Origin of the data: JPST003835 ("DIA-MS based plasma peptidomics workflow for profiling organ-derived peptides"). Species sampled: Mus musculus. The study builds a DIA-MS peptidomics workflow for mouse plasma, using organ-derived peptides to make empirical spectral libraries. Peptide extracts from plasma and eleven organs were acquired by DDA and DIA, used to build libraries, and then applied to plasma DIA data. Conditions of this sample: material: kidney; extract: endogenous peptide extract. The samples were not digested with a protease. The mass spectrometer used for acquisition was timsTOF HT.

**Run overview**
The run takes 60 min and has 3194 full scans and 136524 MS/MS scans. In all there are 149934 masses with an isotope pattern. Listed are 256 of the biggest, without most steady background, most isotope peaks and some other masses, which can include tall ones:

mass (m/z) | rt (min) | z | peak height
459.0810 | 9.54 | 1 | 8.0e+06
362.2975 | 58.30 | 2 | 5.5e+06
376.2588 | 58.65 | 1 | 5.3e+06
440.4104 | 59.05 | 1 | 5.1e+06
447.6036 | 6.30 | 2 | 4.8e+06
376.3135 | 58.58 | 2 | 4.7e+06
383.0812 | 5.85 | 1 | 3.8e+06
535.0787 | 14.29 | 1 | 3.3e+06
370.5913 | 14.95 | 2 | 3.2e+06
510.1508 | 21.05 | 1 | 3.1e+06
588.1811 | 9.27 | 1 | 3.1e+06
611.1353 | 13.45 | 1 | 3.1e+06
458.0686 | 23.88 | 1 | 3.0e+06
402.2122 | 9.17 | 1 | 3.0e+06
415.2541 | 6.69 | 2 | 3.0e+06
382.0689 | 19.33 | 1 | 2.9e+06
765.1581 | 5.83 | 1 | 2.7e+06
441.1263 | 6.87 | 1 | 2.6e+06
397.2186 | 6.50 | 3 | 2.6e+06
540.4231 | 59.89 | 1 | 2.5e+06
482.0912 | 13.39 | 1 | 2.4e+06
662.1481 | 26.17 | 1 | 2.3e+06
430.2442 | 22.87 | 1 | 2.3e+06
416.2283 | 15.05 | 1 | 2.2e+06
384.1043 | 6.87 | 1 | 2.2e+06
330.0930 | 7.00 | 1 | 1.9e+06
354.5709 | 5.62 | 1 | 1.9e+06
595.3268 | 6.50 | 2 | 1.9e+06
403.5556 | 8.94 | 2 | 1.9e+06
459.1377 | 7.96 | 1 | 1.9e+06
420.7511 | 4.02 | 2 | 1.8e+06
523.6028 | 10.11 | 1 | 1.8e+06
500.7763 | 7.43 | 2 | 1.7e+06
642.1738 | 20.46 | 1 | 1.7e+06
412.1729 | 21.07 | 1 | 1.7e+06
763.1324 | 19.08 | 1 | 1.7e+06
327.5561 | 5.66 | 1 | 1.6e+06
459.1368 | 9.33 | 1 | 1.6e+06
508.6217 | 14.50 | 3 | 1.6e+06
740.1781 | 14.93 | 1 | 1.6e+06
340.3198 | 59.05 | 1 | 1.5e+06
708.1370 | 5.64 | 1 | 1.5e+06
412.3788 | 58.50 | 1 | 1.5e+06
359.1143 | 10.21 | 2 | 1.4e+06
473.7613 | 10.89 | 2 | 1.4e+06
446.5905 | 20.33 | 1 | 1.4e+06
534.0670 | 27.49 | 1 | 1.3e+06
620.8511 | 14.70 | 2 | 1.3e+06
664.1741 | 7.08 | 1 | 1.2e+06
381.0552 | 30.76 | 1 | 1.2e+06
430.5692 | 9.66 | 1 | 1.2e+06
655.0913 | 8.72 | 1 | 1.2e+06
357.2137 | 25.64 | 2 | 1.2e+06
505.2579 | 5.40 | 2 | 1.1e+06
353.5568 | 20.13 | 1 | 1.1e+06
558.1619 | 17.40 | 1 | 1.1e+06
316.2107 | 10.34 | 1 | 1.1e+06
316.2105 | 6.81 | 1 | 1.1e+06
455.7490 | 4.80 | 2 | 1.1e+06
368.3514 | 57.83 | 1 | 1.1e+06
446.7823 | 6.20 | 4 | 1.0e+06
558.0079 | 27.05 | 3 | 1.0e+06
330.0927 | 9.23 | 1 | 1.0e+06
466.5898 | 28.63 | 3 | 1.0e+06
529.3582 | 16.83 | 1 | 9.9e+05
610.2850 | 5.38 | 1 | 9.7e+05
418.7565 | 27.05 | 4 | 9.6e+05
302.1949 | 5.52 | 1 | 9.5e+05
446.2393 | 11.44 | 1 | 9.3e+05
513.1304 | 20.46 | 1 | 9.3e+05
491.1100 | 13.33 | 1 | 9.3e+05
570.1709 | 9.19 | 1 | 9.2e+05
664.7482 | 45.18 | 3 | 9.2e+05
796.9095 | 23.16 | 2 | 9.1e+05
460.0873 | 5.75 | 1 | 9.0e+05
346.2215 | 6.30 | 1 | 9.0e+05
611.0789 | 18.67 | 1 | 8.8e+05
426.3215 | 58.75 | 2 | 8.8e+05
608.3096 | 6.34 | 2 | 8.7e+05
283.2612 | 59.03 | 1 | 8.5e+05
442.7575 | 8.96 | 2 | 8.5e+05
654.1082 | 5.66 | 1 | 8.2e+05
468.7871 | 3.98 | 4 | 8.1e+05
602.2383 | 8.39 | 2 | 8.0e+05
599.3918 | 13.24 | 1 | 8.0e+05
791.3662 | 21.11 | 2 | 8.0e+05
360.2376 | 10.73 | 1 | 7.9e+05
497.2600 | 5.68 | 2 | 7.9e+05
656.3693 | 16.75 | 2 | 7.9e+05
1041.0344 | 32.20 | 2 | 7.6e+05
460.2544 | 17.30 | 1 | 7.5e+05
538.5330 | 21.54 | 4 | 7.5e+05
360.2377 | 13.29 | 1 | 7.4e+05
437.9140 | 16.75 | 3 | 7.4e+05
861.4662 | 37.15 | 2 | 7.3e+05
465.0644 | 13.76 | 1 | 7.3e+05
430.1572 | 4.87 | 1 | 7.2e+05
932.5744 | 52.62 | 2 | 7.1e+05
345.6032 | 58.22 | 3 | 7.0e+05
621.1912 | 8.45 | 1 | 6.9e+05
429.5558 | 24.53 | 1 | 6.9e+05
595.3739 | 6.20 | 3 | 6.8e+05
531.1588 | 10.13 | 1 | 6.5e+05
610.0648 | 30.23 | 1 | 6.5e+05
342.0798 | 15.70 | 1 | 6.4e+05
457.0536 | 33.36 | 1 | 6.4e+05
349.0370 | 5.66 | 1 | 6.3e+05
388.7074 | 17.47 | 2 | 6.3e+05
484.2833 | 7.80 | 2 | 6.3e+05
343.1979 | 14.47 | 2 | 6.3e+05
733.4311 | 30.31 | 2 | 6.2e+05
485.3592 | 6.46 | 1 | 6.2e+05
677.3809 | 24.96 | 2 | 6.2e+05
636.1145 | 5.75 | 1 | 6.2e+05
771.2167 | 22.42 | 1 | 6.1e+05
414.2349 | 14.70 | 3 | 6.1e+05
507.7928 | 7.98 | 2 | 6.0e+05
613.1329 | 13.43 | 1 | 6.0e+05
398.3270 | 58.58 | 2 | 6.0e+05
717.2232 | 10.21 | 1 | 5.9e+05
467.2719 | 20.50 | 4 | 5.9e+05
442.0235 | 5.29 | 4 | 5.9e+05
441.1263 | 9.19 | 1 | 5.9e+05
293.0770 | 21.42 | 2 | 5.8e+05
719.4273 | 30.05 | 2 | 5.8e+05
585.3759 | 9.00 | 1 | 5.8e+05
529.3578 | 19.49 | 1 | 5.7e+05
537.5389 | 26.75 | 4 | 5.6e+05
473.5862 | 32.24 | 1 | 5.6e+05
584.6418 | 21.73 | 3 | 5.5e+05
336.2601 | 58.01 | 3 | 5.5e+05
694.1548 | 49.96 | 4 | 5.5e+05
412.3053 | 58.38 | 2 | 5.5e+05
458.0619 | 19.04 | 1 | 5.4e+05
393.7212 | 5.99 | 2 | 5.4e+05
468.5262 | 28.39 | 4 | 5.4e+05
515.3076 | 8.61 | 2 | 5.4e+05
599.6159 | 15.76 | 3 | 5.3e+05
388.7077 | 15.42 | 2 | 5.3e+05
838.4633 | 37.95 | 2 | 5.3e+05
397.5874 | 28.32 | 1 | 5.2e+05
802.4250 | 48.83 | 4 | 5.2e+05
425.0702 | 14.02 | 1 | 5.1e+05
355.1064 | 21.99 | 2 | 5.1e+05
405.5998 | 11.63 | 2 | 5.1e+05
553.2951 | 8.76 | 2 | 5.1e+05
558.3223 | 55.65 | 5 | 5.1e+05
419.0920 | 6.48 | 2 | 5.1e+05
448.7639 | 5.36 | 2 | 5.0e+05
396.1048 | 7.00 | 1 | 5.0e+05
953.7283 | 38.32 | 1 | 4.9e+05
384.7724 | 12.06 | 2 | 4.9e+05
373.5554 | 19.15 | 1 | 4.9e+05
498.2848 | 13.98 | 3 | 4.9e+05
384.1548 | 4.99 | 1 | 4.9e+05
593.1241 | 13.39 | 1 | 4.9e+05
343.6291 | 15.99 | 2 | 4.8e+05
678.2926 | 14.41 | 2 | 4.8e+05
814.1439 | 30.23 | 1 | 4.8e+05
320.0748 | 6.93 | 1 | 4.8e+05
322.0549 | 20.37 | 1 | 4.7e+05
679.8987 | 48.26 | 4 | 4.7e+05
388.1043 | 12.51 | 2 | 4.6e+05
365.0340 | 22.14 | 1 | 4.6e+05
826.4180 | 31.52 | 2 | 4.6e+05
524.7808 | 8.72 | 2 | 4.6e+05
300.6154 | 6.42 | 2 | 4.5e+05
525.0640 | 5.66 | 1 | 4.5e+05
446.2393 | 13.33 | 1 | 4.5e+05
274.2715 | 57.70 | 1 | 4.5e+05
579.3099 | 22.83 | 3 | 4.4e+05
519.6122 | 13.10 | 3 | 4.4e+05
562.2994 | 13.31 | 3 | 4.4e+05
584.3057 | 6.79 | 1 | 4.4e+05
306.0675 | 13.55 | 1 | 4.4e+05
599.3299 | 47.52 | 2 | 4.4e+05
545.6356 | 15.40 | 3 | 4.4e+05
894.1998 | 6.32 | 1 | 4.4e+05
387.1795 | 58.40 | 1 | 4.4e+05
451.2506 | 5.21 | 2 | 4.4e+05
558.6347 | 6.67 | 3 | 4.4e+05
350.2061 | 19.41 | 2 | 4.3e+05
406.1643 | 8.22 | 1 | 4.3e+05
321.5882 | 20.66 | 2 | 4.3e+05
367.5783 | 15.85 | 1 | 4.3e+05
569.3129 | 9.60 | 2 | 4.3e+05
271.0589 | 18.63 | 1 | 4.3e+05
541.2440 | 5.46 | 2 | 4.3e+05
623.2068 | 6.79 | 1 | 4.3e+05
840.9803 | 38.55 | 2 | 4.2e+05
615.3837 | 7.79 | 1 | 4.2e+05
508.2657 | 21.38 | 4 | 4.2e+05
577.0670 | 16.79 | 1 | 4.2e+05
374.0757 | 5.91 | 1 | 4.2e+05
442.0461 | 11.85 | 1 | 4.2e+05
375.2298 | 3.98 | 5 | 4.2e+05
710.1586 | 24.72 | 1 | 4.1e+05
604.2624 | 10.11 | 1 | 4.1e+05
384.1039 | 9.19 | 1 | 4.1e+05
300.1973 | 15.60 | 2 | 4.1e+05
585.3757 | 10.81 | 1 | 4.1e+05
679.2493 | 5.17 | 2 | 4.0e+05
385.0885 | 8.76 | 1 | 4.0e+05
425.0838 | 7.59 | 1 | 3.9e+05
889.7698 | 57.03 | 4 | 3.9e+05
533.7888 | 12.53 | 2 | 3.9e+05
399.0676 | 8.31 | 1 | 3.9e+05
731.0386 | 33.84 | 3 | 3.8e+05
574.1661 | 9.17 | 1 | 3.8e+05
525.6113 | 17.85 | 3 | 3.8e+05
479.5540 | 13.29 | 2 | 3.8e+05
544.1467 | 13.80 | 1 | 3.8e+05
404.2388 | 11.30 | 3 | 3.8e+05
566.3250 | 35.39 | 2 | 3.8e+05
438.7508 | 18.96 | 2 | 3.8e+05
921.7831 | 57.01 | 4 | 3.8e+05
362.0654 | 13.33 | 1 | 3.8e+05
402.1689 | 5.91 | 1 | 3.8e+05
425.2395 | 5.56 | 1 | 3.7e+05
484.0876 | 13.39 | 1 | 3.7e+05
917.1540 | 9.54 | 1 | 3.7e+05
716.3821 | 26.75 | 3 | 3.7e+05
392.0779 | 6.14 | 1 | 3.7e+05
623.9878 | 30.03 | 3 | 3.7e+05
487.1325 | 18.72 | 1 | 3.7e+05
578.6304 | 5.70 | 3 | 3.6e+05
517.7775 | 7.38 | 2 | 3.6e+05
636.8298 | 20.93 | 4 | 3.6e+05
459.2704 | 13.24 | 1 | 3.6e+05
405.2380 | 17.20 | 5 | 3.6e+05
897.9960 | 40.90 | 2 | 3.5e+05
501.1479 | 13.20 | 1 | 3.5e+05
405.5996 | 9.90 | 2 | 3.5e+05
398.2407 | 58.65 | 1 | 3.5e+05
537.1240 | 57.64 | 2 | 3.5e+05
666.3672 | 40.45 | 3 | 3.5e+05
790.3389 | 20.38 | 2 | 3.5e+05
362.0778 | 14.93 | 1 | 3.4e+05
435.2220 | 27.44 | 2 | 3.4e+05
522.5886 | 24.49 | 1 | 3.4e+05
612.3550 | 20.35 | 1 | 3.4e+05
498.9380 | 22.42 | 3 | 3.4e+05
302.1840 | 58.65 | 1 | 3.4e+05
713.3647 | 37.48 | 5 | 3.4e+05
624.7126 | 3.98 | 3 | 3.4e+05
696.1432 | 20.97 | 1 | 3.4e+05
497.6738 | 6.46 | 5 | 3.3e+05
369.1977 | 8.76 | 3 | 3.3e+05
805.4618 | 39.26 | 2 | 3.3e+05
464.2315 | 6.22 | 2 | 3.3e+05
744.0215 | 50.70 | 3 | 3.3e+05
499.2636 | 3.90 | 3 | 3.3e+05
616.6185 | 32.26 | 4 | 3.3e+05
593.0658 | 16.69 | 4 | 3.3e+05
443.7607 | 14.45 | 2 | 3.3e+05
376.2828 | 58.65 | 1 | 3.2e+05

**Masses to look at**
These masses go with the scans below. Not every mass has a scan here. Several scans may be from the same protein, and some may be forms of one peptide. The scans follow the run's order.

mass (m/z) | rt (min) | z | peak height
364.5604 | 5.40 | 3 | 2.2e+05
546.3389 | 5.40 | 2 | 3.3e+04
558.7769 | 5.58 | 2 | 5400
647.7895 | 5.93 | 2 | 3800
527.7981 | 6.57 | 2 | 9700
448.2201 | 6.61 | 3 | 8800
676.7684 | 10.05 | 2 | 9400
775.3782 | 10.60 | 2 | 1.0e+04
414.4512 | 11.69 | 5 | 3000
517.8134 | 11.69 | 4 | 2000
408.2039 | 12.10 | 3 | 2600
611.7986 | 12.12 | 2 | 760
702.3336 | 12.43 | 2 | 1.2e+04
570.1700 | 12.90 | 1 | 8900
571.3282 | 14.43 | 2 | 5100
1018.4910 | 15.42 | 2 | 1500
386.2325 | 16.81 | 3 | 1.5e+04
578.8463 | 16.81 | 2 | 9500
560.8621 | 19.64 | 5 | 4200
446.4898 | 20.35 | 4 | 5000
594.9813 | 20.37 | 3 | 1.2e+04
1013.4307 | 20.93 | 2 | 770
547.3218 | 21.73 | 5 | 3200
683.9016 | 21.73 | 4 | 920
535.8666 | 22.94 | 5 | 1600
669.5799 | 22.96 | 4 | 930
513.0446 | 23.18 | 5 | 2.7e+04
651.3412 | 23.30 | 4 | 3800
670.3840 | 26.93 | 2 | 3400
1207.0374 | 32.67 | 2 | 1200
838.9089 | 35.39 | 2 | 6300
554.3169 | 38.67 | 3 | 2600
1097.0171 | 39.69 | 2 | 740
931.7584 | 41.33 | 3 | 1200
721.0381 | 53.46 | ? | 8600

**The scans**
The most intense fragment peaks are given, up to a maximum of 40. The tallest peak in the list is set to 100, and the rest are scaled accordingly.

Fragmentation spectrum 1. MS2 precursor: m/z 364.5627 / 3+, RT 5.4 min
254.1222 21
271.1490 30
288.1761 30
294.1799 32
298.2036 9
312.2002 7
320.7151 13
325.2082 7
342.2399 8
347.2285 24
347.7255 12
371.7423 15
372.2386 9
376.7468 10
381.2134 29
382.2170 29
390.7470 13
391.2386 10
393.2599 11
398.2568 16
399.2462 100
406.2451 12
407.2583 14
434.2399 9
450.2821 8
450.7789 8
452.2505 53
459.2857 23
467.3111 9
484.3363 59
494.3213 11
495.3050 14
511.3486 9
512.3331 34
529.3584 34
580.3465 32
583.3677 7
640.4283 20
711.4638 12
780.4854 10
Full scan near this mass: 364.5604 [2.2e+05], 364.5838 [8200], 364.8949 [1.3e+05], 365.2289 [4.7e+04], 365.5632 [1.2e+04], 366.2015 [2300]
Ion assignments: 399.2462: b3+ | 484.3363: a4+ | 452.2505: y4+ | 512.3331: b4+ | 294.1799: y2+ | 580.3465: y5+ | 271.1490: b2+ | 382.2170: b3-NH3+ | 381.2134: y3+ | 347.2285: b6-H2O++ | 254.1222: b2-NH3+ | 640.4283: b5+ | 495.3050: b4-NH3+ | 320.7151: b5++ | 390.7470: b7-H2O++ | 711.4638: b6+ | 347.7255: b6-NH3++ | 494.3213: b4-H2O+ | 391.2386: b7-NH3++ | 780.4854: b7-H2O+ | 434.2399: y4-H2O+ | 312.2002: b5-NH3++
Proposed sequence: NRKIKASFK (99%)
From: Carbonic anhydrase 2 (Ca2, P00920)

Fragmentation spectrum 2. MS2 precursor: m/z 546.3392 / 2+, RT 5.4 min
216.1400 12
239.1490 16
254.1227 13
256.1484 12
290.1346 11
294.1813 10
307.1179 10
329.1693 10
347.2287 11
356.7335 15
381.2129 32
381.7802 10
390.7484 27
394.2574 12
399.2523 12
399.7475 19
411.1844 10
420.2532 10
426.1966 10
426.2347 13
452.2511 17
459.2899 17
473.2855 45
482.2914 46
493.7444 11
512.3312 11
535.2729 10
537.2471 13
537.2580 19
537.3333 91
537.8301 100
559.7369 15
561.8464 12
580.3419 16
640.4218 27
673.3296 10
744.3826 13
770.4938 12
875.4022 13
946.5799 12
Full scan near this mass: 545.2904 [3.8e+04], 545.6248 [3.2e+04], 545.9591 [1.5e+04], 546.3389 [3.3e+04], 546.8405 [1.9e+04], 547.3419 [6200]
The same neutral mass as scan 1, at another charge and at about the same time. Shared peaks include that scan's b4+, b5+, y2+, y3+, y4+ and y5+.
Ion assignments: 537.8301: parent-NH3++ | 537.3333: parent-H2O++ | 473.2855: b8++ | 381.2129: y3+ | 390.7484: b7-H2O++ | 640.4218: b5+ | 399.7475: b7++ | 452.2511: y4+ | 580.3419: y5+ | 254.1227: b2-NH3+ | 512.3312: b4+ | 347.2287: b6-H2O++ | 294.1813: y2+
Proposed sequence: NRKIKASFK (99%)
From: Carbonic anhydrase 2 (Ca2, P00920)

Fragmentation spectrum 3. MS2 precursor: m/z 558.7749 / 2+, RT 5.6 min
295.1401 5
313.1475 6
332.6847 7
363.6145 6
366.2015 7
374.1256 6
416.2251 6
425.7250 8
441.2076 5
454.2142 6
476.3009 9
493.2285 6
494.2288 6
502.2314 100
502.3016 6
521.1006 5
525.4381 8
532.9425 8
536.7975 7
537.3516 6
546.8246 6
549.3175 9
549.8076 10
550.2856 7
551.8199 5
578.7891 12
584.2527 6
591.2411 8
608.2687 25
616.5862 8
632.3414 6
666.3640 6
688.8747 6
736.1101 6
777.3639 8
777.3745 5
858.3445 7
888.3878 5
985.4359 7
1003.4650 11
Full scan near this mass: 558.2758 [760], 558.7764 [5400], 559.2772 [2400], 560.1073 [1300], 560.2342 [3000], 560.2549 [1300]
Ion assignments: 502.2314: y8++ | 1003.4650: y8+ | 777.3639: y6+ | 985.4359: y8-H2O+ | 584.2527: b5+ | 493.2285: y8-H2O++ | 888.3878: y7-H2O+
Proposed sequence: LPEDEEEKK (90%)
From: Heat shock protein HSP 90-beta (Hsp90ab1, P11499) (or a close relative)

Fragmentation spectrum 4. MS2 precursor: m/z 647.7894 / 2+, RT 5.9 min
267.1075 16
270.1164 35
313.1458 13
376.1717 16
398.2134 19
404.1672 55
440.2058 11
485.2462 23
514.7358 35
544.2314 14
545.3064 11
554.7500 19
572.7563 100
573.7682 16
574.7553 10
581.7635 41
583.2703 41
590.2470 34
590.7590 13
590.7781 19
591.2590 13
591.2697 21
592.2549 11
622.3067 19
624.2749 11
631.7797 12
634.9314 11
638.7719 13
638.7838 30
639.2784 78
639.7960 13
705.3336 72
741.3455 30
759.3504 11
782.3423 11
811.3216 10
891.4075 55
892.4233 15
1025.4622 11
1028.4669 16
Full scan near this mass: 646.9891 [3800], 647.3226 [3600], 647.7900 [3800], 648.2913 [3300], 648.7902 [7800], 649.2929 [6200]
Ion assignments: 572.7563: b9-H2O++ | 639.2784: parent-NH3++ | 705.3336: y6+ | 891.4075: y7+ | 404.1672: b3+ | 581.7635: b9++ | 583.2703: y9++ | 270.1164: y2+ | 514.7358: y8++ | 590.2470: b4+ | 638.7838: parent-H2O++ | 485.2462: y4+ | 398.2134: y3+ | 376.1717: a3+ | 1028.4669: y8+ | 267.1075: b2+ | 544.2314: int(HWGY) | 1025.4622: b8+ | 574.7553: y9-NH3++
Proposed sequence: [+42.0106]-SHHWGYSKHN (99%)
From: Carbonic anhydrase 2 (Ca2, P00920)

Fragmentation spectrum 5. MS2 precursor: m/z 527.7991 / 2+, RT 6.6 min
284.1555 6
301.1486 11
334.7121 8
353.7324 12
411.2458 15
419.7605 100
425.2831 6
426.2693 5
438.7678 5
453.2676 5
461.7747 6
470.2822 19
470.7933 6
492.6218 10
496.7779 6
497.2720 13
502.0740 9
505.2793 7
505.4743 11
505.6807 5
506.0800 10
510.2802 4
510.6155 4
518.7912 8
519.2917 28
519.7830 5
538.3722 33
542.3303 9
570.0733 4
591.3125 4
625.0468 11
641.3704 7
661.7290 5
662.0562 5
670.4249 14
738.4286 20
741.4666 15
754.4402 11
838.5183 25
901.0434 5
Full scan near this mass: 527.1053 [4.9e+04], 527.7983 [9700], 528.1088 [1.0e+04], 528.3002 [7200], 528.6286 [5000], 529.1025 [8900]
Ion assignments: 419.7605: y8++ | 538.3722: int(PAKKI) | 519.2917: parent-NH3++ | 838.5183: y8+ | 470.2822: y9++ | 741.4666: y7+ | 411.2458: y8-NH3++ | 670.4249: y6+ | 301.1486: y3+ | 754.4402: b7+ | 542.3303: y5+ | 518.7912: parent-H2O++ | 641.3704: b6+ | 461.7747: b9++
Proposed sequence: DTPAKKIPAN (99%)
From: Periostin (Postn, Q62009)

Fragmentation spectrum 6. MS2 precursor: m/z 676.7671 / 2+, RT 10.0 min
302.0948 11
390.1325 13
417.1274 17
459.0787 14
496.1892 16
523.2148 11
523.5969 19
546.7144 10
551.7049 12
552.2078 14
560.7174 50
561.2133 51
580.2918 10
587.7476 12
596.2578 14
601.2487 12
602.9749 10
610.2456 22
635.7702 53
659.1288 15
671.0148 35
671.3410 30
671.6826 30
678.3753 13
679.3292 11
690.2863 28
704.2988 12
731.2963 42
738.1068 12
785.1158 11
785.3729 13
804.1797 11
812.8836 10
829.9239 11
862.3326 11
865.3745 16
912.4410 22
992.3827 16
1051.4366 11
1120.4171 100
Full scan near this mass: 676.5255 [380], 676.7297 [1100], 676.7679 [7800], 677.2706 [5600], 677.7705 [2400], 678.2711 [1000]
Ion assignments: 1120.4171: b10+ | 560.7174: b10++ | 731.2963: b7+ | 610.2456: b11++ | 417.1274: b4+ | 496.1892: b9++ | 865.3745: y7+ | 552.2078: b10-NH3++ | 390.1325: int(MEE) | 601.2487: b11-H2O++ | 551.7049: b10-H2O++ | 862.3326: b8+ | 1051.4366: y9+ | 302.0948: b3+
Proposed sequence: GDEDASRMEEVD (99%)
From: Heat shock protein HSP 90-beta (Hsp90ab1, P11499)

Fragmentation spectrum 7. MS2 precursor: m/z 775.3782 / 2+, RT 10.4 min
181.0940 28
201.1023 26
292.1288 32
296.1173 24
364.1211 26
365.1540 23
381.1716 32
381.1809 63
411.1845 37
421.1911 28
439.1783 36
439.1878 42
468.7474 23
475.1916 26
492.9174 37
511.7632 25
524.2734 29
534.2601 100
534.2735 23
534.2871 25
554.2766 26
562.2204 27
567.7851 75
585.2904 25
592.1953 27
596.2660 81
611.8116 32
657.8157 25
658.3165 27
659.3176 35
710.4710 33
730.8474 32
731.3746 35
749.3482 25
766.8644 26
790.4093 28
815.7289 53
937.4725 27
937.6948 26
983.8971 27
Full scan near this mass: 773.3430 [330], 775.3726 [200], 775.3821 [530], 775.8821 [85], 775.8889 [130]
Ion assignments: 596.2660: y5+ | 381.1809: y3+ | 439.1783: b4-H2O+ | 730.8474: b12++ | 658.3165: b11-NH3++ | 937.4725: b8-NH3+ | 766.8644: parent-NH3++ | 585.2904: b10++ | 657.8157: b11-H2O++ | 468.7474: b8-H2O++
Proposed sequence: EPETLKQQSQYQA (90%)
From: Caprin-1 (Caprin1, Q60865)

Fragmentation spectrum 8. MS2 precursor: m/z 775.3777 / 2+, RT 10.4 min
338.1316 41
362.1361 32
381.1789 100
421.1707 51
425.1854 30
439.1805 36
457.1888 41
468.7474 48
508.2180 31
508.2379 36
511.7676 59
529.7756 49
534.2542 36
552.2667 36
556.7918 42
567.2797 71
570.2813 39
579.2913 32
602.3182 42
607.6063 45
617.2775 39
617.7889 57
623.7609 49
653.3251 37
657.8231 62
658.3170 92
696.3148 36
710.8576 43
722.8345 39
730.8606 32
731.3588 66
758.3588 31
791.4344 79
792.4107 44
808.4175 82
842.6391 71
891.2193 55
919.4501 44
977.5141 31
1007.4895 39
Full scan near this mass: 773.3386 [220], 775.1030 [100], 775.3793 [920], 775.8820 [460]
Ion assignments: 381.1789: y3+ | 658.3170: b11-NH3++ | 808.4175: b7-H2O+ | 657.8231: b11-H2O++ | 468.7474: b8-H2O++ | 710.8576: y12++ | 338.1316: b3-H2O+ | 457.1888: b4+ | 570.2813: b5+ | 653.3251: y11-H2O++ | 439.1805: b4-H2O+ | 552.2667: b5-H2O+ | 730.8606: b12++
Proposed sequence: EPETLKQQSQYQA (90%)
From: Caprin-1 (Caprin1, Q60865)

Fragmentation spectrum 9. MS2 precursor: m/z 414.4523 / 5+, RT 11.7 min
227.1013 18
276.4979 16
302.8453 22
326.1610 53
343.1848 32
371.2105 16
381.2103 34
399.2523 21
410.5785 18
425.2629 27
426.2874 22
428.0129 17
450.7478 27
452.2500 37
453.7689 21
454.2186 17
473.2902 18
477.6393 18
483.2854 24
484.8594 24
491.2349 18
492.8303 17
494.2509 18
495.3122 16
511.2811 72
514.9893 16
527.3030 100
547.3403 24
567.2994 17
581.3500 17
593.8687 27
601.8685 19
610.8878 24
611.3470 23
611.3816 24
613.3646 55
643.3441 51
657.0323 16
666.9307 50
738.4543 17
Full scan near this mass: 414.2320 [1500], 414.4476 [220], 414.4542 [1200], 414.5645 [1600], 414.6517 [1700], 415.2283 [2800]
Ion assignments: 511.2811: b4+ | 326.1610: b2-NH3+ | 666.9307: y11++ | 452.2500: y4+ | 381.2103: y3+ | 343.1848: b2+ | 483.2854: a4+ | 601.8685: y10-NH3++ | 494.2509: b4-NH3+
Proposed sequence: WRPAQPLKNRKIKASFK (90%)
From: Carbonic anhydrase 2 (Ca2, P00920)

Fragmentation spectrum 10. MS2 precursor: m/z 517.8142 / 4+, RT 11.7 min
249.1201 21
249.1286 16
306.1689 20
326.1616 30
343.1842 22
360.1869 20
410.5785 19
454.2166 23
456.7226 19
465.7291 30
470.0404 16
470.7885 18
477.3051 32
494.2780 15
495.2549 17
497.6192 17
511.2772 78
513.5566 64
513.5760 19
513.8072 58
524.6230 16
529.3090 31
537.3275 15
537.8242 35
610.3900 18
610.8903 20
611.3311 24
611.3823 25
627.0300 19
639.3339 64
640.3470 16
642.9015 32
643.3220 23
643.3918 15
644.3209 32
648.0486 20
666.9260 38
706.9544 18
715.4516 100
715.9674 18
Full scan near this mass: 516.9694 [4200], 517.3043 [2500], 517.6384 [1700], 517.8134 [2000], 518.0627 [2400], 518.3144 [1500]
The same neutral mass as scan 9, at another charge and at about the same time. Recurring here: scan 9's b2+, b4+ and y11++.
Ion assignments: 715.4516: y12++ | 511.2772: b4+ | 513.5566: parent-NH3++++ | 639.3339: b5+ | 513.8072: parent-NH3++++ M+1 | 666.9260: y11++ | 537.8242: y9-NH3++ | 477.3051: y12+++ | 326.1616: b2-NH3+ | 343.1842: b2+ | 610.8903: y10++ M+1 | 360.1869: b6-NH3++ | 610.3900: y10++ | 537.3275: y9-H2O++
Proposed sequence: WRPAQPLKNRKIKASFK (90%)
From: Carbonic anhydrase 2 (Ca2, P00920)

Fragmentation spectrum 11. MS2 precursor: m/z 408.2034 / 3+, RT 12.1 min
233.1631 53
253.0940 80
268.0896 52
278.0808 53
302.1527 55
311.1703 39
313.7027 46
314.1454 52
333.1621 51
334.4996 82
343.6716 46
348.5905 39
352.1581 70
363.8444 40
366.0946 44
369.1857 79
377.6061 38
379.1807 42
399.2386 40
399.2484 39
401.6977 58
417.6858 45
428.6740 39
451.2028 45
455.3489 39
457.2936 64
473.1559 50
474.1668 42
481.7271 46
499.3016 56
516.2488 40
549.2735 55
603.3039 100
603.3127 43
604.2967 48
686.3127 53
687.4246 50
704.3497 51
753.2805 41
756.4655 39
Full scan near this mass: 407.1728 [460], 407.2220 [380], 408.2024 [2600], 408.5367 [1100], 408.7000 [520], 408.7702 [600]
Ion assignments: 603.3039: y5+ | 253.0940: y2-NH3+ | 369.1857: y3+ | 352.1581: y3-NH3+ | 302.1527: y5++ | 233.1631: a2+ | 704.3497: y6+ | 343.6716: y6-H2O++ | 481.7271: y9++
Proposed sequence: FLGSNTPHVNH (85%)
From: Inositol 1,4,5-trisphosphate-gated calcium channel ITPR2 (Itpr2, Q9Z329)

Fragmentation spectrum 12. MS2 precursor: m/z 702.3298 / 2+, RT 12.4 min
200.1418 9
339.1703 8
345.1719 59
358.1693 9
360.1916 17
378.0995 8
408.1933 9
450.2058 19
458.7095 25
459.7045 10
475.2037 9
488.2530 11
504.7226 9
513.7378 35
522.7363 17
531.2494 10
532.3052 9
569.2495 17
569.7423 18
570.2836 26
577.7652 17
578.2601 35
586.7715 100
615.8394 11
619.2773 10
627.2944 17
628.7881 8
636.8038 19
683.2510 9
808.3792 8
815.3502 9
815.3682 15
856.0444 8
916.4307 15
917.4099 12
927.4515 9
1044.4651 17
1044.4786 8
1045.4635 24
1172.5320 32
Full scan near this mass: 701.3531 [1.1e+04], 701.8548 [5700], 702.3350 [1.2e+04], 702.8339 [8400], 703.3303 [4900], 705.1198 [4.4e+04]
Ion assignments: 586.7715: b10++ | 345.1719: b3+ | 578.2601: b10-NH3++ | 513.7378: b9-H2O++ | 1172.5320: b10+ | 570.2836: b5+ | 458.7095: b8++ | 522.7363: b9++ | 1044.4651: b9+ | 360.1916: y3+ | 577.7652: b10-H2O++ | 627.2944: b11-H2O++ | 916.4307: b8+ | 815.3682: b7+ | 488.2530: y4+ | 408.1933: b7++
Proposed sequence: RGMPQMNTQQVN (99%)
From: Caprin-1 (Caprin1, Q60865)

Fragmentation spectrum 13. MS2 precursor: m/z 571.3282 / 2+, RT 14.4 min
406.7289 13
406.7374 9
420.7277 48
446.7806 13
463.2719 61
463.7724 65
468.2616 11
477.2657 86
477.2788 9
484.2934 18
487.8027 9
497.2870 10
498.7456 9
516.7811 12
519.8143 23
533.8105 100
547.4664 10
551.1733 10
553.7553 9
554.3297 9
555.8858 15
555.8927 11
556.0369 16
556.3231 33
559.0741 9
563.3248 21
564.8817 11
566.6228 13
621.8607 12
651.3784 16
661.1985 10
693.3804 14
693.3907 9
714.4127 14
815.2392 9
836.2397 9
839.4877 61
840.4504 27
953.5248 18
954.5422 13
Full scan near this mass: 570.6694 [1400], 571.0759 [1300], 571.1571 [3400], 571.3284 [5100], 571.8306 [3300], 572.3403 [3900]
Ion assignments: 533.8105: b9++ | 477.2657: b8++ | 839.4877: y7+ | 420.7277: b7++ | 556.3231: b5+ | 840.4504: b7+ | 484.2934: y8++ | 953.5248: b8+ | 693.3804: b6+ | 468.2616: b8-H2O++
Proposed sequence: SSKPRHFLLG (99%)
From: Unconventional myosin-XVIIIa (Myo18a, Q9JMH9)

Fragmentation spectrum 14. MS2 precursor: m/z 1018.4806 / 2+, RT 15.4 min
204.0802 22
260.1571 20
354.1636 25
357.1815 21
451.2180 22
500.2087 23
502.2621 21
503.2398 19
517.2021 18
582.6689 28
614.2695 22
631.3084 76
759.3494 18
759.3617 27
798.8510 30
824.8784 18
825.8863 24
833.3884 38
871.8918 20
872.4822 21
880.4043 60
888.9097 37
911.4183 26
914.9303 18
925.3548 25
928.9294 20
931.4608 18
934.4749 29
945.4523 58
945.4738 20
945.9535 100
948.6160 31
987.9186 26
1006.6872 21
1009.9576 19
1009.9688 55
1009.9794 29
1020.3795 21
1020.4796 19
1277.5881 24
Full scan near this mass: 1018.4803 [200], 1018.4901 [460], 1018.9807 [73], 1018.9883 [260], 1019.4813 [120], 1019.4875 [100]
Ion assignments: 945.9535: b16++ M+1 | 631.3084: y5+ | 880.4043: b15-NH3++ | 945.4523: b16++ | 888.9097: b15++ | 1009.9794: parent-NH3++ | 759.3617: y6+ | 1277.5881: b11+ | 500.2087: int(QQDQ) | 614.2695: y5-NH3+ | 260.1571: y2+ | 503.2398: y4+ | 824.8784: b14++
Proposed sequence: SQPHQVEQTELQQDQLQ (90%)
From: Caprin-1 (Caprin1, Q60865)

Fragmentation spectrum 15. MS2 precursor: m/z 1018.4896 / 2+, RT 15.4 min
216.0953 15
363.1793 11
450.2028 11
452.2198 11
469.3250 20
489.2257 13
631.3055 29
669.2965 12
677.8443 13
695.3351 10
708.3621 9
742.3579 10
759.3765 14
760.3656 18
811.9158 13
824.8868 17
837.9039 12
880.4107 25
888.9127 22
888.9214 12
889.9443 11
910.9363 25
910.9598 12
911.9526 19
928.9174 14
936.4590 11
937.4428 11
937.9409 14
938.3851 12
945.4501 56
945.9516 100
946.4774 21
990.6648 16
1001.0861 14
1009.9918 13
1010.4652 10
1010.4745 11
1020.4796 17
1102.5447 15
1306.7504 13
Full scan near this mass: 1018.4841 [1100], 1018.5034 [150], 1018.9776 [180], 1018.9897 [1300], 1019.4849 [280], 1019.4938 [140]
Same precursor as scan 14 and at about the same time. The peaks in common include that scan's b14++, b15++, b16++, y5+ and y6+.
Ion assignments: 945.9516: b16++ M+1 | 945.4501: b16++ | 631.3055: y5+ | 880.4107: b15-NH3++ | 910.9363: y15++ | 888.9127: b15++ | 824.8868: b14++ | 1102.5447: y9+ | 216.0953: b2+ | 759.3765: y6+ | 1009.9918: parent-NH3++ | 363.1793: int(QPH) | 450.2028: b4+ | 936.4590: b16-H2O++
Proposed sequence: SQPHQVEQTELQQDQLQ (99%)
From: Caprin-1 (Caprin1, Q60865)

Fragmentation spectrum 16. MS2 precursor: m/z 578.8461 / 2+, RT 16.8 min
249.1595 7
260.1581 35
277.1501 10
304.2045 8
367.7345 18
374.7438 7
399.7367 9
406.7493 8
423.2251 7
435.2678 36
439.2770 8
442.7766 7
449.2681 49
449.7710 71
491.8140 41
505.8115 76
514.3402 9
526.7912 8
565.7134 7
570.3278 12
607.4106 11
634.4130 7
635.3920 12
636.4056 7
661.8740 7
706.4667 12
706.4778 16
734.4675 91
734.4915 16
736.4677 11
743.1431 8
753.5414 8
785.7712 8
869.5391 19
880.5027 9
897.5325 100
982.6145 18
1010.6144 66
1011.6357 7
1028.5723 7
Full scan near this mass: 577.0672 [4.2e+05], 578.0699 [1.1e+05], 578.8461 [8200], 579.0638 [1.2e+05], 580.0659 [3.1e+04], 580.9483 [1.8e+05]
Ion assignments: 897.5325: b8+ | 734.4675: b7+ | 505.8115: b9++ | 1010.6144: b9+ | 449.2681: b8++ | 260.1581: y2+ | 869.5391: a8+ | 367.7345: b7++ | 982.6145: a9+ | 570.3278: parent-NH3++ | 635.3920: b6+ | 706.4667: a7+ | 880.5027: b8-NH3+ | 439.2770: b4+ | 1028.5723: y9+ | 423.2251: y3+
Proposed sequence: KGPRPVVYLQ (99%)
From: Lysosomal acid lipase/cholesteryl ester hydrolase (Lipa, Q9Z0M5)

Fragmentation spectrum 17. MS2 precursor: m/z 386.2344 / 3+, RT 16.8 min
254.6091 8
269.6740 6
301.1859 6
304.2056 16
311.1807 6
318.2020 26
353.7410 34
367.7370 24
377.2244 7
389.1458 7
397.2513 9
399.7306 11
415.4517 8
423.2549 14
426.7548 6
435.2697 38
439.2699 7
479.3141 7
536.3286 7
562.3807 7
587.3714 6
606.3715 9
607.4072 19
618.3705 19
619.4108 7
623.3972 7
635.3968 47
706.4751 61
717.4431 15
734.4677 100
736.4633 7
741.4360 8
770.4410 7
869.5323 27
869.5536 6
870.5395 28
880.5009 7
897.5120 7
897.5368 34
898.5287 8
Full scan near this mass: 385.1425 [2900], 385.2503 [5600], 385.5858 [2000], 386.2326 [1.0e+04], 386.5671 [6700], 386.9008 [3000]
The same neutral mass as scan 16, at another charge and at about the same time. Shared peaks include that scan's b4+, b6+, b7+, b7++ and b8+.
Ion assignments: 734.4677: b7+ | 706.4751: a7+ | 635.3968: b6+ | 897.5368: b8+ | 870.5395: a8+ M+1 | 869.5323: a8+ | 318.2020: b6++ | 367.7370: b7++ | 618.3705: b6-NH3+ | 717.4431: b7-NH3+ | 536.3286: b5+ | 439.2699: b4+ | 880.5009: b8-NH3+ | 311.1807: int(GPR)
Proposed sequence: KGPRPVVYLQ (99%)
From: Lysosomal acid lipase/cholesteryl ester hydrolase (Lipa, Q9Z0M5)

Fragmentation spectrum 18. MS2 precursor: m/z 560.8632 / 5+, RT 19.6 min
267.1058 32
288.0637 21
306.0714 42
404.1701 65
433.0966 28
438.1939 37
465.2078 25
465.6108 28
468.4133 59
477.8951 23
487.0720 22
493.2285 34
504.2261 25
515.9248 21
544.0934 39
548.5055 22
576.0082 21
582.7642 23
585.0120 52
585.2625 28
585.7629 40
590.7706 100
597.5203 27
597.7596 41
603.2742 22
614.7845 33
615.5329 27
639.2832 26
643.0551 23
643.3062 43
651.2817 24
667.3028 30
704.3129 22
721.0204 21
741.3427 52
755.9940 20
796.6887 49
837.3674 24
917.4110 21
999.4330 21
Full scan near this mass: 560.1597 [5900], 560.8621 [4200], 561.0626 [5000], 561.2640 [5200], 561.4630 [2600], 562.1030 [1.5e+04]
Ion assignments: 404.1701: b3+ | 267.1058: b2+ | 667.3028: b11++ | 504.2261: b8-H2O++ | 837.3674: b14++
Proposed sequence: [+42.0106]-SHHWGYSKHNGPENWHKDFPIAN (60%)
From: Carbonic anhydrase 2 (Ca2, P00920), if the peptide is right

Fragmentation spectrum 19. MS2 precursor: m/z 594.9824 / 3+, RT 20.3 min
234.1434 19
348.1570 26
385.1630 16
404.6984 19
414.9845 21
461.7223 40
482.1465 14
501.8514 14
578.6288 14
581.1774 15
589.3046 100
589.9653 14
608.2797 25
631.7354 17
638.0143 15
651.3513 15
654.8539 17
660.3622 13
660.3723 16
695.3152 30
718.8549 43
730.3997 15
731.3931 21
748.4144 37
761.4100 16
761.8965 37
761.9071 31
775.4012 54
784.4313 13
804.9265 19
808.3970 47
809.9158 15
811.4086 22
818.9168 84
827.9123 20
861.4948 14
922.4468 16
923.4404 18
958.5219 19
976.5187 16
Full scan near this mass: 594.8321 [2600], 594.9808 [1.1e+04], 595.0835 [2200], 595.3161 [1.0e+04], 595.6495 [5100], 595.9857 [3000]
Ion assignments: 589.3046: parent-NH3+++ | 818.9168: b15++ | 775.4012: b14++ | 808.3970: b8+ | 718.8549: b13++ | 461.7223: b9++ | 748.4144: y6+ | 695.3152: b7+ | 348.1570: b7++ | 608.2797: b6+ | 731.3931: y6-NH3+ | 958.5219: y8-NH3+ | 404.6984: b8++ | 234.1434: y2+ | 922.4468: b9+ | 809.9158: b15-H2O++ | 730.3997: y6-H2O+ | 651.3513: y12-H2O++ | 861.4948: y7+ | 660.3622: y12++
Proposed sequence: SGYRGSSLNIMRNLSK (99%)
From: Ketosamine-3-kinase (Fn3krp, Q8K274)

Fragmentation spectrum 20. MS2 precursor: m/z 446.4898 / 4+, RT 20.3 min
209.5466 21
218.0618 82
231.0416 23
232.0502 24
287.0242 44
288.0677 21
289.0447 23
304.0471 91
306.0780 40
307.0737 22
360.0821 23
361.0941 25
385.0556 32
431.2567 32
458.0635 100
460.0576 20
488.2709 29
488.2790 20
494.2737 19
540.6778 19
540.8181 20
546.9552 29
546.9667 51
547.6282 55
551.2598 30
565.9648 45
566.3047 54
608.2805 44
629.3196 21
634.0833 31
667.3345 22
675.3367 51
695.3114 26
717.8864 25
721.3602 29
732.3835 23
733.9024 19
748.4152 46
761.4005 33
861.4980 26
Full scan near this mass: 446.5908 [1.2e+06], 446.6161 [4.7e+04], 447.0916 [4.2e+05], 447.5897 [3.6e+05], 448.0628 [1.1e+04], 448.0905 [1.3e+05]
Same neutral mass as scan 19, in a different charge state and at about the same time. Shared peaks include that scan's b6+, b7+, y6+ and y7+.
Ion assignments: 566.3047: y15+++ M+1 | 546.9667: y14+++ | 748.4152: y6+ | 565.9648: y15+++ | 608.2805: b6+ | 431.2567: y7++ | 488.2709: y8++ | 695.3114: b7+ | 861.4980: y7+
Proposed sequence: SGYRGSSLNIMRNLSK (90%)
From: Ketosamine-3-kinase (Fn3krp, Q8K274)

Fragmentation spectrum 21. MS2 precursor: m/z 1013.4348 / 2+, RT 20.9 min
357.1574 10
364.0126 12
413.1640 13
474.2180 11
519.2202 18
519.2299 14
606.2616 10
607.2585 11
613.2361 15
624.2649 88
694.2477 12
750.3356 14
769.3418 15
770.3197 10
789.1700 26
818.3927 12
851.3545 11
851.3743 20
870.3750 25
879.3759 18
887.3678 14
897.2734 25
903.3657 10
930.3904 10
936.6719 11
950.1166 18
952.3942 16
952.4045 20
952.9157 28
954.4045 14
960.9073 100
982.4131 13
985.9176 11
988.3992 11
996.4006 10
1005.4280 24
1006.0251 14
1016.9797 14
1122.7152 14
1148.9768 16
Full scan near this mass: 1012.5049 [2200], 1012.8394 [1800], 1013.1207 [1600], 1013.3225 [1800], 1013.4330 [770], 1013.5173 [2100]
Ion assignments: 960.9073: b18++ | 624.2649: y6+ | 870.3750: b17-H2O++ | 879.3759: b17++ | 519.2202: int(PNSGY) | 952.3942: b18-NH3++ | 613.2361: b6+ | 750.3356: b14++ | 413.1640: y4+ | 606.2616: y6-H2O+
Proposed sequence: GGYDGYRPSFSNTPNSGYS (90%)
From: Caprin-1 (Caprin1, Q60865)

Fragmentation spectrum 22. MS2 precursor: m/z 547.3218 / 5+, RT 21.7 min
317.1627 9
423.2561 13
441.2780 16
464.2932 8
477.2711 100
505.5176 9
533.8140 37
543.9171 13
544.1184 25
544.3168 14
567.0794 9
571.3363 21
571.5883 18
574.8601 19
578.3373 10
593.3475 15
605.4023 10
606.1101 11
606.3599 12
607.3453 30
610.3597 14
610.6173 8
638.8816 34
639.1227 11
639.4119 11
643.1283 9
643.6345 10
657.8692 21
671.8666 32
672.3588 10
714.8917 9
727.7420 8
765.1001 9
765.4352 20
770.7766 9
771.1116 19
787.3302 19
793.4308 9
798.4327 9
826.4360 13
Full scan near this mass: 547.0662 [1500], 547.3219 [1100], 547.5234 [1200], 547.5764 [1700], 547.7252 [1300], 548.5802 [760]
Ion assignments: 477.2711: b8++ | 533.8140: b9++ | 671.8666: b11++ | 607.3453: b10++ | 544.1184: parent-NH3^5 M+1 | 771.1116: b19+++ M+1 | 574.8601: y9++ | 544.3168: parent-NH3^5 M+2 | 543.9171: parent-NH3^5 | 423.2561: y3+ | 770.7766: b19+++ | 464.2932: y11+++
Proposed sequence: IPRRAPFDLFENKKKKNNIKLY (90%)
From: Heat shock protein HSP 90-beta (Hsp90ab1, P11499)

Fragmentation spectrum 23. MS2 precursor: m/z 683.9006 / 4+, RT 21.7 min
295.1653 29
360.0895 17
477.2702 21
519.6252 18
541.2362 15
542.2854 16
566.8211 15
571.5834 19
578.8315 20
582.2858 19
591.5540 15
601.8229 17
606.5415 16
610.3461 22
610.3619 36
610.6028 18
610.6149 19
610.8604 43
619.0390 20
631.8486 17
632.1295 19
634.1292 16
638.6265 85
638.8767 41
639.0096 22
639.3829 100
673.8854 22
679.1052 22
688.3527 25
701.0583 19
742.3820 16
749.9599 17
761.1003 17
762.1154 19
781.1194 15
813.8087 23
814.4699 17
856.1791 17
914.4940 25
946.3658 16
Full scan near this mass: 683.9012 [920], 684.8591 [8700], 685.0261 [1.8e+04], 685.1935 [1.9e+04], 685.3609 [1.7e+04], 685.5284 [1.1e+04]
Ion assignments: 295.1653: y2+ | 477.2702: b8++
Proposed sequence: IPRRAPFDLFENKKKKNNIKLY (60%)
From: Heat shock protein HSP 90-beta (Hsp90ab1, P11499), if the peptide is right

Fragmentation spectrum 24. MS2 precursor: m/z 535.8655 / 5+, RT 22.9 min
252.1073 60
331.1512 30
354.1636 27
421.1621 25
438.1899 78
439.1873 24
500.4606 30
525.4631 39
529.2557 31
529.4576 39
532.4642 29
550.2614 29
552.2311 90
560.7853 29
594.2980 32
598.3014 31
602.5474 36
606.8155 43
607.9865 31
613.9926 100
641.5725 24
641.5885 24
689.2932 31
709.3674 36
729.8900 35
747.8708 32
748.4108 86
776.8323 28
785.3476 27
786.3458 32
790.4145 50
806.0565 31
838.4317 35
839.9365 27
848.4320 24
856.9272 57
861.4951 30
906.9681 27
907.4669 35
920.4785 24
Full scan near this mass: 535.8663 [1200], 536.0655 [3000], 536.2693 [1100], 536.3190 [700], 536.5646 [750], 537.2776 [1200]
Ion assignments: 613.9926: y17+++ | 552.2311: b4+ | 748.4108: y6+ | 438.1899: b3+ | 252.1073: b2+ | 729.8900: y13-NH3++ | 689.2932: b5+ | 861.4951: y7+ | 532.4642: parent-NH3^5 | 839.9365: y15-NH3++ | 785.3476: b14-H2O++ | 421.1621: b3-NH3+ | 920.4785: y17++
Proposed sequence: NHWNHFGSGYRGSSLNIMRNLSK (90%)
From: Ketosamine-3-kinase (Fn3krp, Q8K274)

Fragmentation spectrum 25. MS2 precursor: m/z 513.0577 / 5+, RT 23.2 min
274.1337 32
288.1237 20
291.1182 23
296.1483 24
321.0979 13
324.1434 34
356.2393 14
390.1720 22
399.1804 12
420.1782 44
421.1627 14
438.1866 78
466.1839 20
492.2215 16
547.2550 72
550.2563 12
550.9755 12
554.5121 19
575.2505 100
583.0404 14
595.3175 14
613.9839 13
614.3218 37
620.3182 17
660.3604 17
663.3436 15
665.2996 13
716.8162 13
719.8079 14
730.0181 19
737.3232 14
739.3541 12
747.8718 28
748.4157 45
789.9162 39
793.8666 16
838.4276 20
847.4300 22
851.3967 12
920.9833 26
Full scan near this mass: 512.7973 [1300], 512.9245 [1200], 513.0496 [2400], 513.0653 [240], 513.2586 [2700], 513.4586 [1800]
Compared with scan 24, this peptide measures about 114.04 Da lighter. Recurring here: scan 24's y6+ and y17+++. Moved by the same mass: that scan's b3+ to 324.1434 (b2+ here), b4+ to 438.1866 (b3+ here), b5+ to 575.2505 (b4+ here).
Ion assignments: 575.2505: b4+ | 438.1866: b3+ | 547.2550: a4+ | 748.4157: y6+ | 420.1782: b3-H2O+ | 324.1434: b2+ | 296.1483: a2+ | 390.1720: b6++ | 288.1237: b4++ | 660.3604: y12++ | 793.8666: b14++ | 421.1627: b3-NH3+ | 737.3232: b13++ | 613.9839: y17+++ | 399.1804: int(NHF)
Proposed sequence: HWNHFGSGYRGSSLNIMRNLSK (90%)
From: Ketosamine-3-kinase (Fn3krp, Q8K274)

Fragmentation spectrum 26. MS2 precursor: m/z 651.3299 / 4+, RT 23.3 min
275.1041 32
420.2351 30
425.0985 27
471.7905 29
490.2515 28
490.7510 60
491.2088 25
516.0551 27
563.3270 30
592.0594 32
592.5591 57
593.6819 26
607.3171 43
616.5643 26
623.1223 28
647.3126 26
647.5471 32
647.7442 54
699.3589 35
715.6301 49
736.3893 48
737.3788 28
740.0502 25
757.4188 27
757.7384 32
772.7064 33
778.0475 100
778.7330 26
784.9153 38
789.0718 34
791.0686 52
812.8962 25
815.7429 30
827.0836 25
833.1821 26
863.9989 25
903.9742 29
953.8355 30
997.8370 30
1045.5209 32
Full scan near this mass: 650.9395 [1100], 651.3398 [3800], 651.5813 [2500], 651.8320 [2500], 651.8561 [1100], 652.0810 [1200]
Ion assignments: none
Proposed sequence: no reliable match

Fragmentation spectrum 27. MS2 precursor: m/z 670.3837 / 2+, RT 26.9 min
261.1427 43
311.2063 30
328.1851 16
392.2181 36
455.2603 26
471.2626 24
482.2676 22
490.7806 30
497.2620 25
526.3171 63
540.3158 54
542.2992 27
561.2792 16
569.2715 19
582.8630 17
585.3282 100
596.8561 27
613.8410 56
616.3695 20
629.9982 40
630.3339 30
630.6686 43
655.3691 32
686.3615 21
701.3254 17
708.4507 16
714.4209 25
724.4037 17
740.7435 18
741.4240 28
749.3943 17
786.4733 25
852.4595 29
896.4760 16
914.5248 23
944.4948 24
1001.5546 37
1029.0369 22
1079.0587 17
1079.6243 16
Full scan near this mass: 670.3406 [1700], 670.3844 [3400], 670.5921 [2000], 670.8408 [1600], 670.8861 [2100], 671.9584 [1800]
Ion assignments: 585.3282: y11++ | 613.8410: y12++ | 540.3158: b11++ | 261.1427: y2+ | 1001.5546: y9+ | 490.7806: b10++ | 852.4595: b9+ | 596.8561: b12++ | 786.4733: y7+ | 914.5248: y8+ | 482.2676: b10-NH3++ | 616.3695: y5+ | 724.4037: b8+ | 1079.6243: b11+
Proposed sequence: IGPASQGLQKVLE (99%)
From: Carbonic anhydrase 2 (Ca2, P00920)

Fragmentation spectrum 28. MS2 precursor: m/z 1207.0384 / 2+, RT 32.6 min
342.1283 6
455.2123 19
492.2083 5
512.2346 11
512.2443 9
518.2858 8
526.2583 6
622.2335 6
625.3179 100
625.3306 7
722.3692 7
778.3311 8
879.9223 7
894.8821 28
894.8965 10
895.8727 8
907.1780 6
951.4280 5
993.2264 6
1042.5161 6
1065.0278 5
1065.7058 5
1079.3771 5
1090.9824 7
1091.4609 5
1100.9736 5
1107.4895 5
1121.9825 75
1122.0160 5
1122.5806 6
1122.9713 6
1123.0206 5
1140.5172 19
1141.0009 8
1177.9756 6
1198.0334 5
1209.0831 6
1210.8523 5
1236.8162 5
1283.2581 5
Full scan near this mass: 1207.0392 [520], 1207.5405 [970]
Ion assignments: 625.3179: b6+ | 1121.9825: y20++ | 894.8821: y16++ | 455.2123: int(PDEI) | 1140.5172: b21++ | 512.2346: b5+ | 778.3311: y6+ | 1090.9824: b20++ | 722.3692: b7+ | 342.1283: int(PDE) | 622.2335: y5+ | 1198.0334: parent-H2O++ | 951.4280: y17++
Proposed sequence: AVPDEIPPLEGDEDASRMEEVD (90%)
From: Heat shock protein HSP 90-beta (Hsp90ab1, P11499)

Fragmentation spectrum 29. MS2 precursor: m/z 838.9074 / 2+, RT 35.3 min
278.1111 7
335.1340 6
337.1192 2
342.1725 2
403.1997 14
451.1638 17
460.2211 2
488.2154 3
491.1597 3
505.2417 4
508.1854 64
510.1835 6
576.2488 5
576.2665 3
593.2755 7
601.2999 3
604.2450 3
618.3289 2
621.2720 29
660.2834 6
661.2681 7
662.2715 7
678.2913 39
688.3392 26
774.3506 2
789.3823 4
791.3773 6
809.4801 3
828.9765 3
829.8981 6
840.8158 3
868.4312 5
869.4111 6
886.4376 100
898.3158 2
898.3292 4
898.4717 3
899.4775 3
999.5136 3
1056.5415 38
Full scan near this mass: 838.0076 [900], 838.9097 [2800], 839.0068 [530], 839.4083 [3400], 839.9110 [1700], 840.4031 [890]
Ion assignments: 886.4376: y9+ | 508.1854: b4+ | 678.2913: b6+ | 1056.5415: y11+ | 621.2720: b5+ | 688.3392: y7+ | 451.1638: b3+ | 661.2681: b6-NH3+ | 278.1111: int(YN) | 593.2755: a5+ | 829.8981: parent-H2O++ | 869.4111: y9-NH3+ | 335.1340: int(YNG) | 660.2834: b6-H2O+ | 791.3773: b7+ | 868.4312: y9-H2O+ | 789.3823: y8+ | 491.1597: b4-NH3+ | 604.2450: b5-NH3+ | 999.5136: y10+ | 337.1192: b2+ | 774.3506: b7-NH3+
Proposed sequence: [+42.0106]-MYNGIGLPTPRGSGTN (99%)
From: Serine/arginine repetitive matrix protein 2 (Srrm2, Q8BTI8)

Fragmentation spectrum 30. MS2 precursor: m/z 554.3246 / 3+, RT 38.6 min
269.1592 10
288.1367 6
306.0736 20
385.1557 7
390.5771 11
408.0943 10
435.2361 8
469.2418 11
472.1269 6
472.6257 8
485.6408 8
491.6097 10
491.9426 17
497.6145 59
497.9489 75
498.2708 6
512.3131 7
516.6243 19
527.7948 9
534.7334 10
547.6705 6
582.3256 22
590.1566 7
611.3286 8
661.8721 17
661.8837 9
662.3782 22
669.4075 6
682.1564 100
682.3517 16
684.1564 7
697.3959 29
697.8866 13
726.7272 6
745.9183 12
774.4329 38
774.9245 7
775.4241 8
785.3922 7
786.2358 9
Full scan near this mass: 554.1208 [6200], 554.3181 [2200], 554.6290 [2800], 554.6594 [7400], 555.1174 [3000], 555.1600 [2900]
Ion assignments: 497.9489: y14+++ M+1 | 497.6145: y14+++ | 774.4329: y15++ | 697.3959: y13++ | 662.3782: y12++ M+1 | 582.3256: y5+ | 516.6243: y15+++ | 661.8721: y12++ | 745.9183: y14++ | 469.2418: y4+ | 269.1592: y2+
Proposed sequence: IGPASQGLQKVLEALH (90%)
From: Carbonic anhydrase 2 (Ca2, P00920)

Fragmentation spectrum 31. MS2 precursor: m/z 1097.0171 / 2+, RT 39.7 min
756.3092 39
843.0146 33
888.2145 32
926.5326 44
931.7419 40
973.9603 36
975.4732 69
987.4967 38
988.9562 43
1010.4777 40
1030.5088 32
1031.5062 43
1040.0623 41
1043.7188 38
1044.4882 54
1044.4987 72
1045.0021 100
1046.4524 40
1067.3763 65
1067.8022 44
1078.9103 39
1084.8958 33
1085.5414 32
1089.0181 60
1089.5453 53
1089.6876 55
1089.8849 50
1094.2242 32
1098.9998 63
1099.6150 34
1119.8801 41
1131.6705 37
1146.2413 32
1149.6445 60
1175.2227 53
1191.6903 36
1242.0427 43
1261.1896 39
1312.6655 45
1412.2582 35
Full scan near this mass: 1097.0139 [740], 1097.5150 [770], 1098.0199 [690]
Ion assignments: 1045.0021: b21++ M+1 | 1044.4987: b21++ | 975.4732: y20++ | 1046.4524: y11+
Proposed sequence: QDLGVHDAPTIAFGGSYGGMLS (60%)
From: Dipeptidyl peptidase 2 (Dpp7, Q9ET22), if the peptide is right

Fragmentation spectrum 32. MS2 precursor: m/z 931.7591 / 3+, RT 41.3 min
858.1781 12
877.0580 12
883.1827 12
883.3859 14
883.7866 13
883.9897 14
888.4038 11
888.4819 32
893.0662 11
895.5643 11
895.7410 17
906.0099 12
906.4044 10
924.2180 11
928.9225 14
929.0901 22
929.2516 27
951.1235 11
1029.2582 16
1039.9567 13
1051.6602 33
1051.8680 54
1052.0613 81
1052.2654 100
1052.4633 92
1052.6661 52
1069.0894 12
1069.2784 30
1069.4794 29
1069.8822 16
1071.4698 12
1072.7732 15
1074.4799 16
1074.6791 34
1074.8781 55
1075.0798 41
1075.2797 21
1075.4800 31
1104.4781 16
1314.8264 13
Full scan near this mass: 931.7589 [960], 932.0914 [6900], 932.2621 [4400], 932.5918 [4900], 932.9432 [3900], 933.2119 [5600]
Ion assignments: none
Proposed sequence: unassigned

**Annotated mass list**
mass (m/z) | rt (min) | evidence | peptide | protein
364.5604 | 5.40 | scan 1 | NRKIKASFK | Ca2
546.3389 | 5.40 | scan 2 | NRKIKASFK | Ca2
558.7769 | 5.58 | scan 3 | LPEDEEEKK | Hsp90ab1 (or a close relative)
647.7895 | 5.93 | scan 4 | [+42.0106]-SHHWGYSKHN | Ca2
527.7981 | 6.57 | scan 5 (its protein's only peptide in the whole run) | DTPAKKIPAN | Postn (rests on one peptide)
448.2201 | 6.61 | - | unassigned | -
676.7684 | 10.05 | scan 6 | GDEDASRMEEVD | Hsp90ab1
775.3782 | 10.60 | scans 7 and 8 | EPETLKQQSQYQA | Caprin1
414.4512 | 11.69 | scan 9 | WRPAQPLKNRKIKASFK | Ca2
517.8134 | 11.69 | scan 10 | WRPAQPLKNRKIKASFK | Ca2
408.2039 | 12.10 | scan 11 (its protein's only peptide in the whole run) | FLGSNTPHVNH | Itpr2 (rests on one peptide)
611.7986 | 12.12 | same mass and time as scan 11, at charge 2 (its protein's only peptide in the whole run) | FLGSNTPHVNH | Itpr2 (rests on one peptide)
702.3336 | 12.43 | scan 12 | RGMPQMNTQQVN | Caprin1
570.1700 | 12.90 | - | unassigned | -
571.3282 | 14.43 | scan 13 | SSKPRHFLLG | Myo18a
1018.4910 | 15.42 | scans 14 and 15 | SQPHQVEQTELQQDQLQ | Caprin1
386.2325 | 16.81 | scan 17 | KGPRPVVYLQ | Lipa
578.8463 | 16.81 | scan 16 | KGPRPVVYLQ | Lipa
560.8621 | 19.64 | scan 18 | [+42.0106]-SHHWGYSKHNGPENWHKDFPIAN (uncertain) | Ca2, if the peptide is right
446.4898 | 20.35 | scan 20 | SGYRGSSLNIMRNLSK | Fn3krp
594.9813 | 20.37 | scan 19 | SGYRGSSLNIMRNLSK | Fn3krp
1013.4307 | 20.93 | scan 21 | GGYDGYRPSFSNTPNSGYS | Caprin1
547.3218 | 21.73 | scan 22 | IPRRAPFDLFENKKKKNNIKLY | Hsp90ab1
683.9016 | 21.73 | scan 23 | IPRRAPFDLFENKKKKNNIKLY (uncertain) | Hsp90ab1, if the peptide is right
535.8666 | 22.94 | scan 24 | NHWNHFGSGYRGSSLNIMRNLSK | Fn3krp
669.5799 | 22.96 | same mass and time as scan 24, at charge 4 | NHWNHFGSGYRGSSLNIMRNLSK | Fn3krp
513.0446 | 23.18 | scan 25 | HWNHFGSGYRGSSLNIMRNLSK | Fn3krp
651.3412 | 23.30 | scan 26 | unassigned | -
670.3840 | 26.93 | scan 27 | IGPASQGLQKVLE | Ca2
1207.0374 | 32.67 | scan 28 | AVPDEIPPLEGDEDASRMEEVD | Hsp90ab1
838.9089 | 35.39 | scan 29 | [+42.0106]-MYNGIGLPTPRGSGTN | Srrm2
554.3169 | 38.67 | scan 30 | IGPASQGLQKVLEALH | Ca2
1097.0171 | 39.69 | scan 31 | QDLGVHDAPTIAFGGSYGGMLS (uncertain) | Dpp7, if the peptide is right
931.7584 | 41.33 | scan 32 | unassigned | -
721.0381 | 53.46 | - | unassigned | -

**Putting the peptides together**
- Scans 1, 2, 4, 9, 10, 27 and 30: 5 peptides of Carbonic anhydrase 2 (Ca2, P00920). These scans cover residues 2-11, 149-164 and 244-260 of its 260 residues. Scan 18 may belong here too.
- Scans 3, 6, 22 and 28: 4 peptides of Heat shock protein HSP 90-beta (Hsp90ab1, P11499). These scans cover residues 335-356, 543-551 and 703-724 of its 724 residues. 1 of the peptides could also come from a close relative. Scan 23 may belong here too.
- Scans 7, 8, 12, 14, 15 and 21: 4 peptides of Caprin-1 (Caprin1, Q60865). These scans cover residues 529-541, 549-565, 632-650 and 696-707 of its 707 residues.
- Scans 19, 20, 24 and 25: 3 peptides of Ketosamine-3-kinase (Fn3krp, Q8K274). These scans cover residues 287-309 of its 309 residues.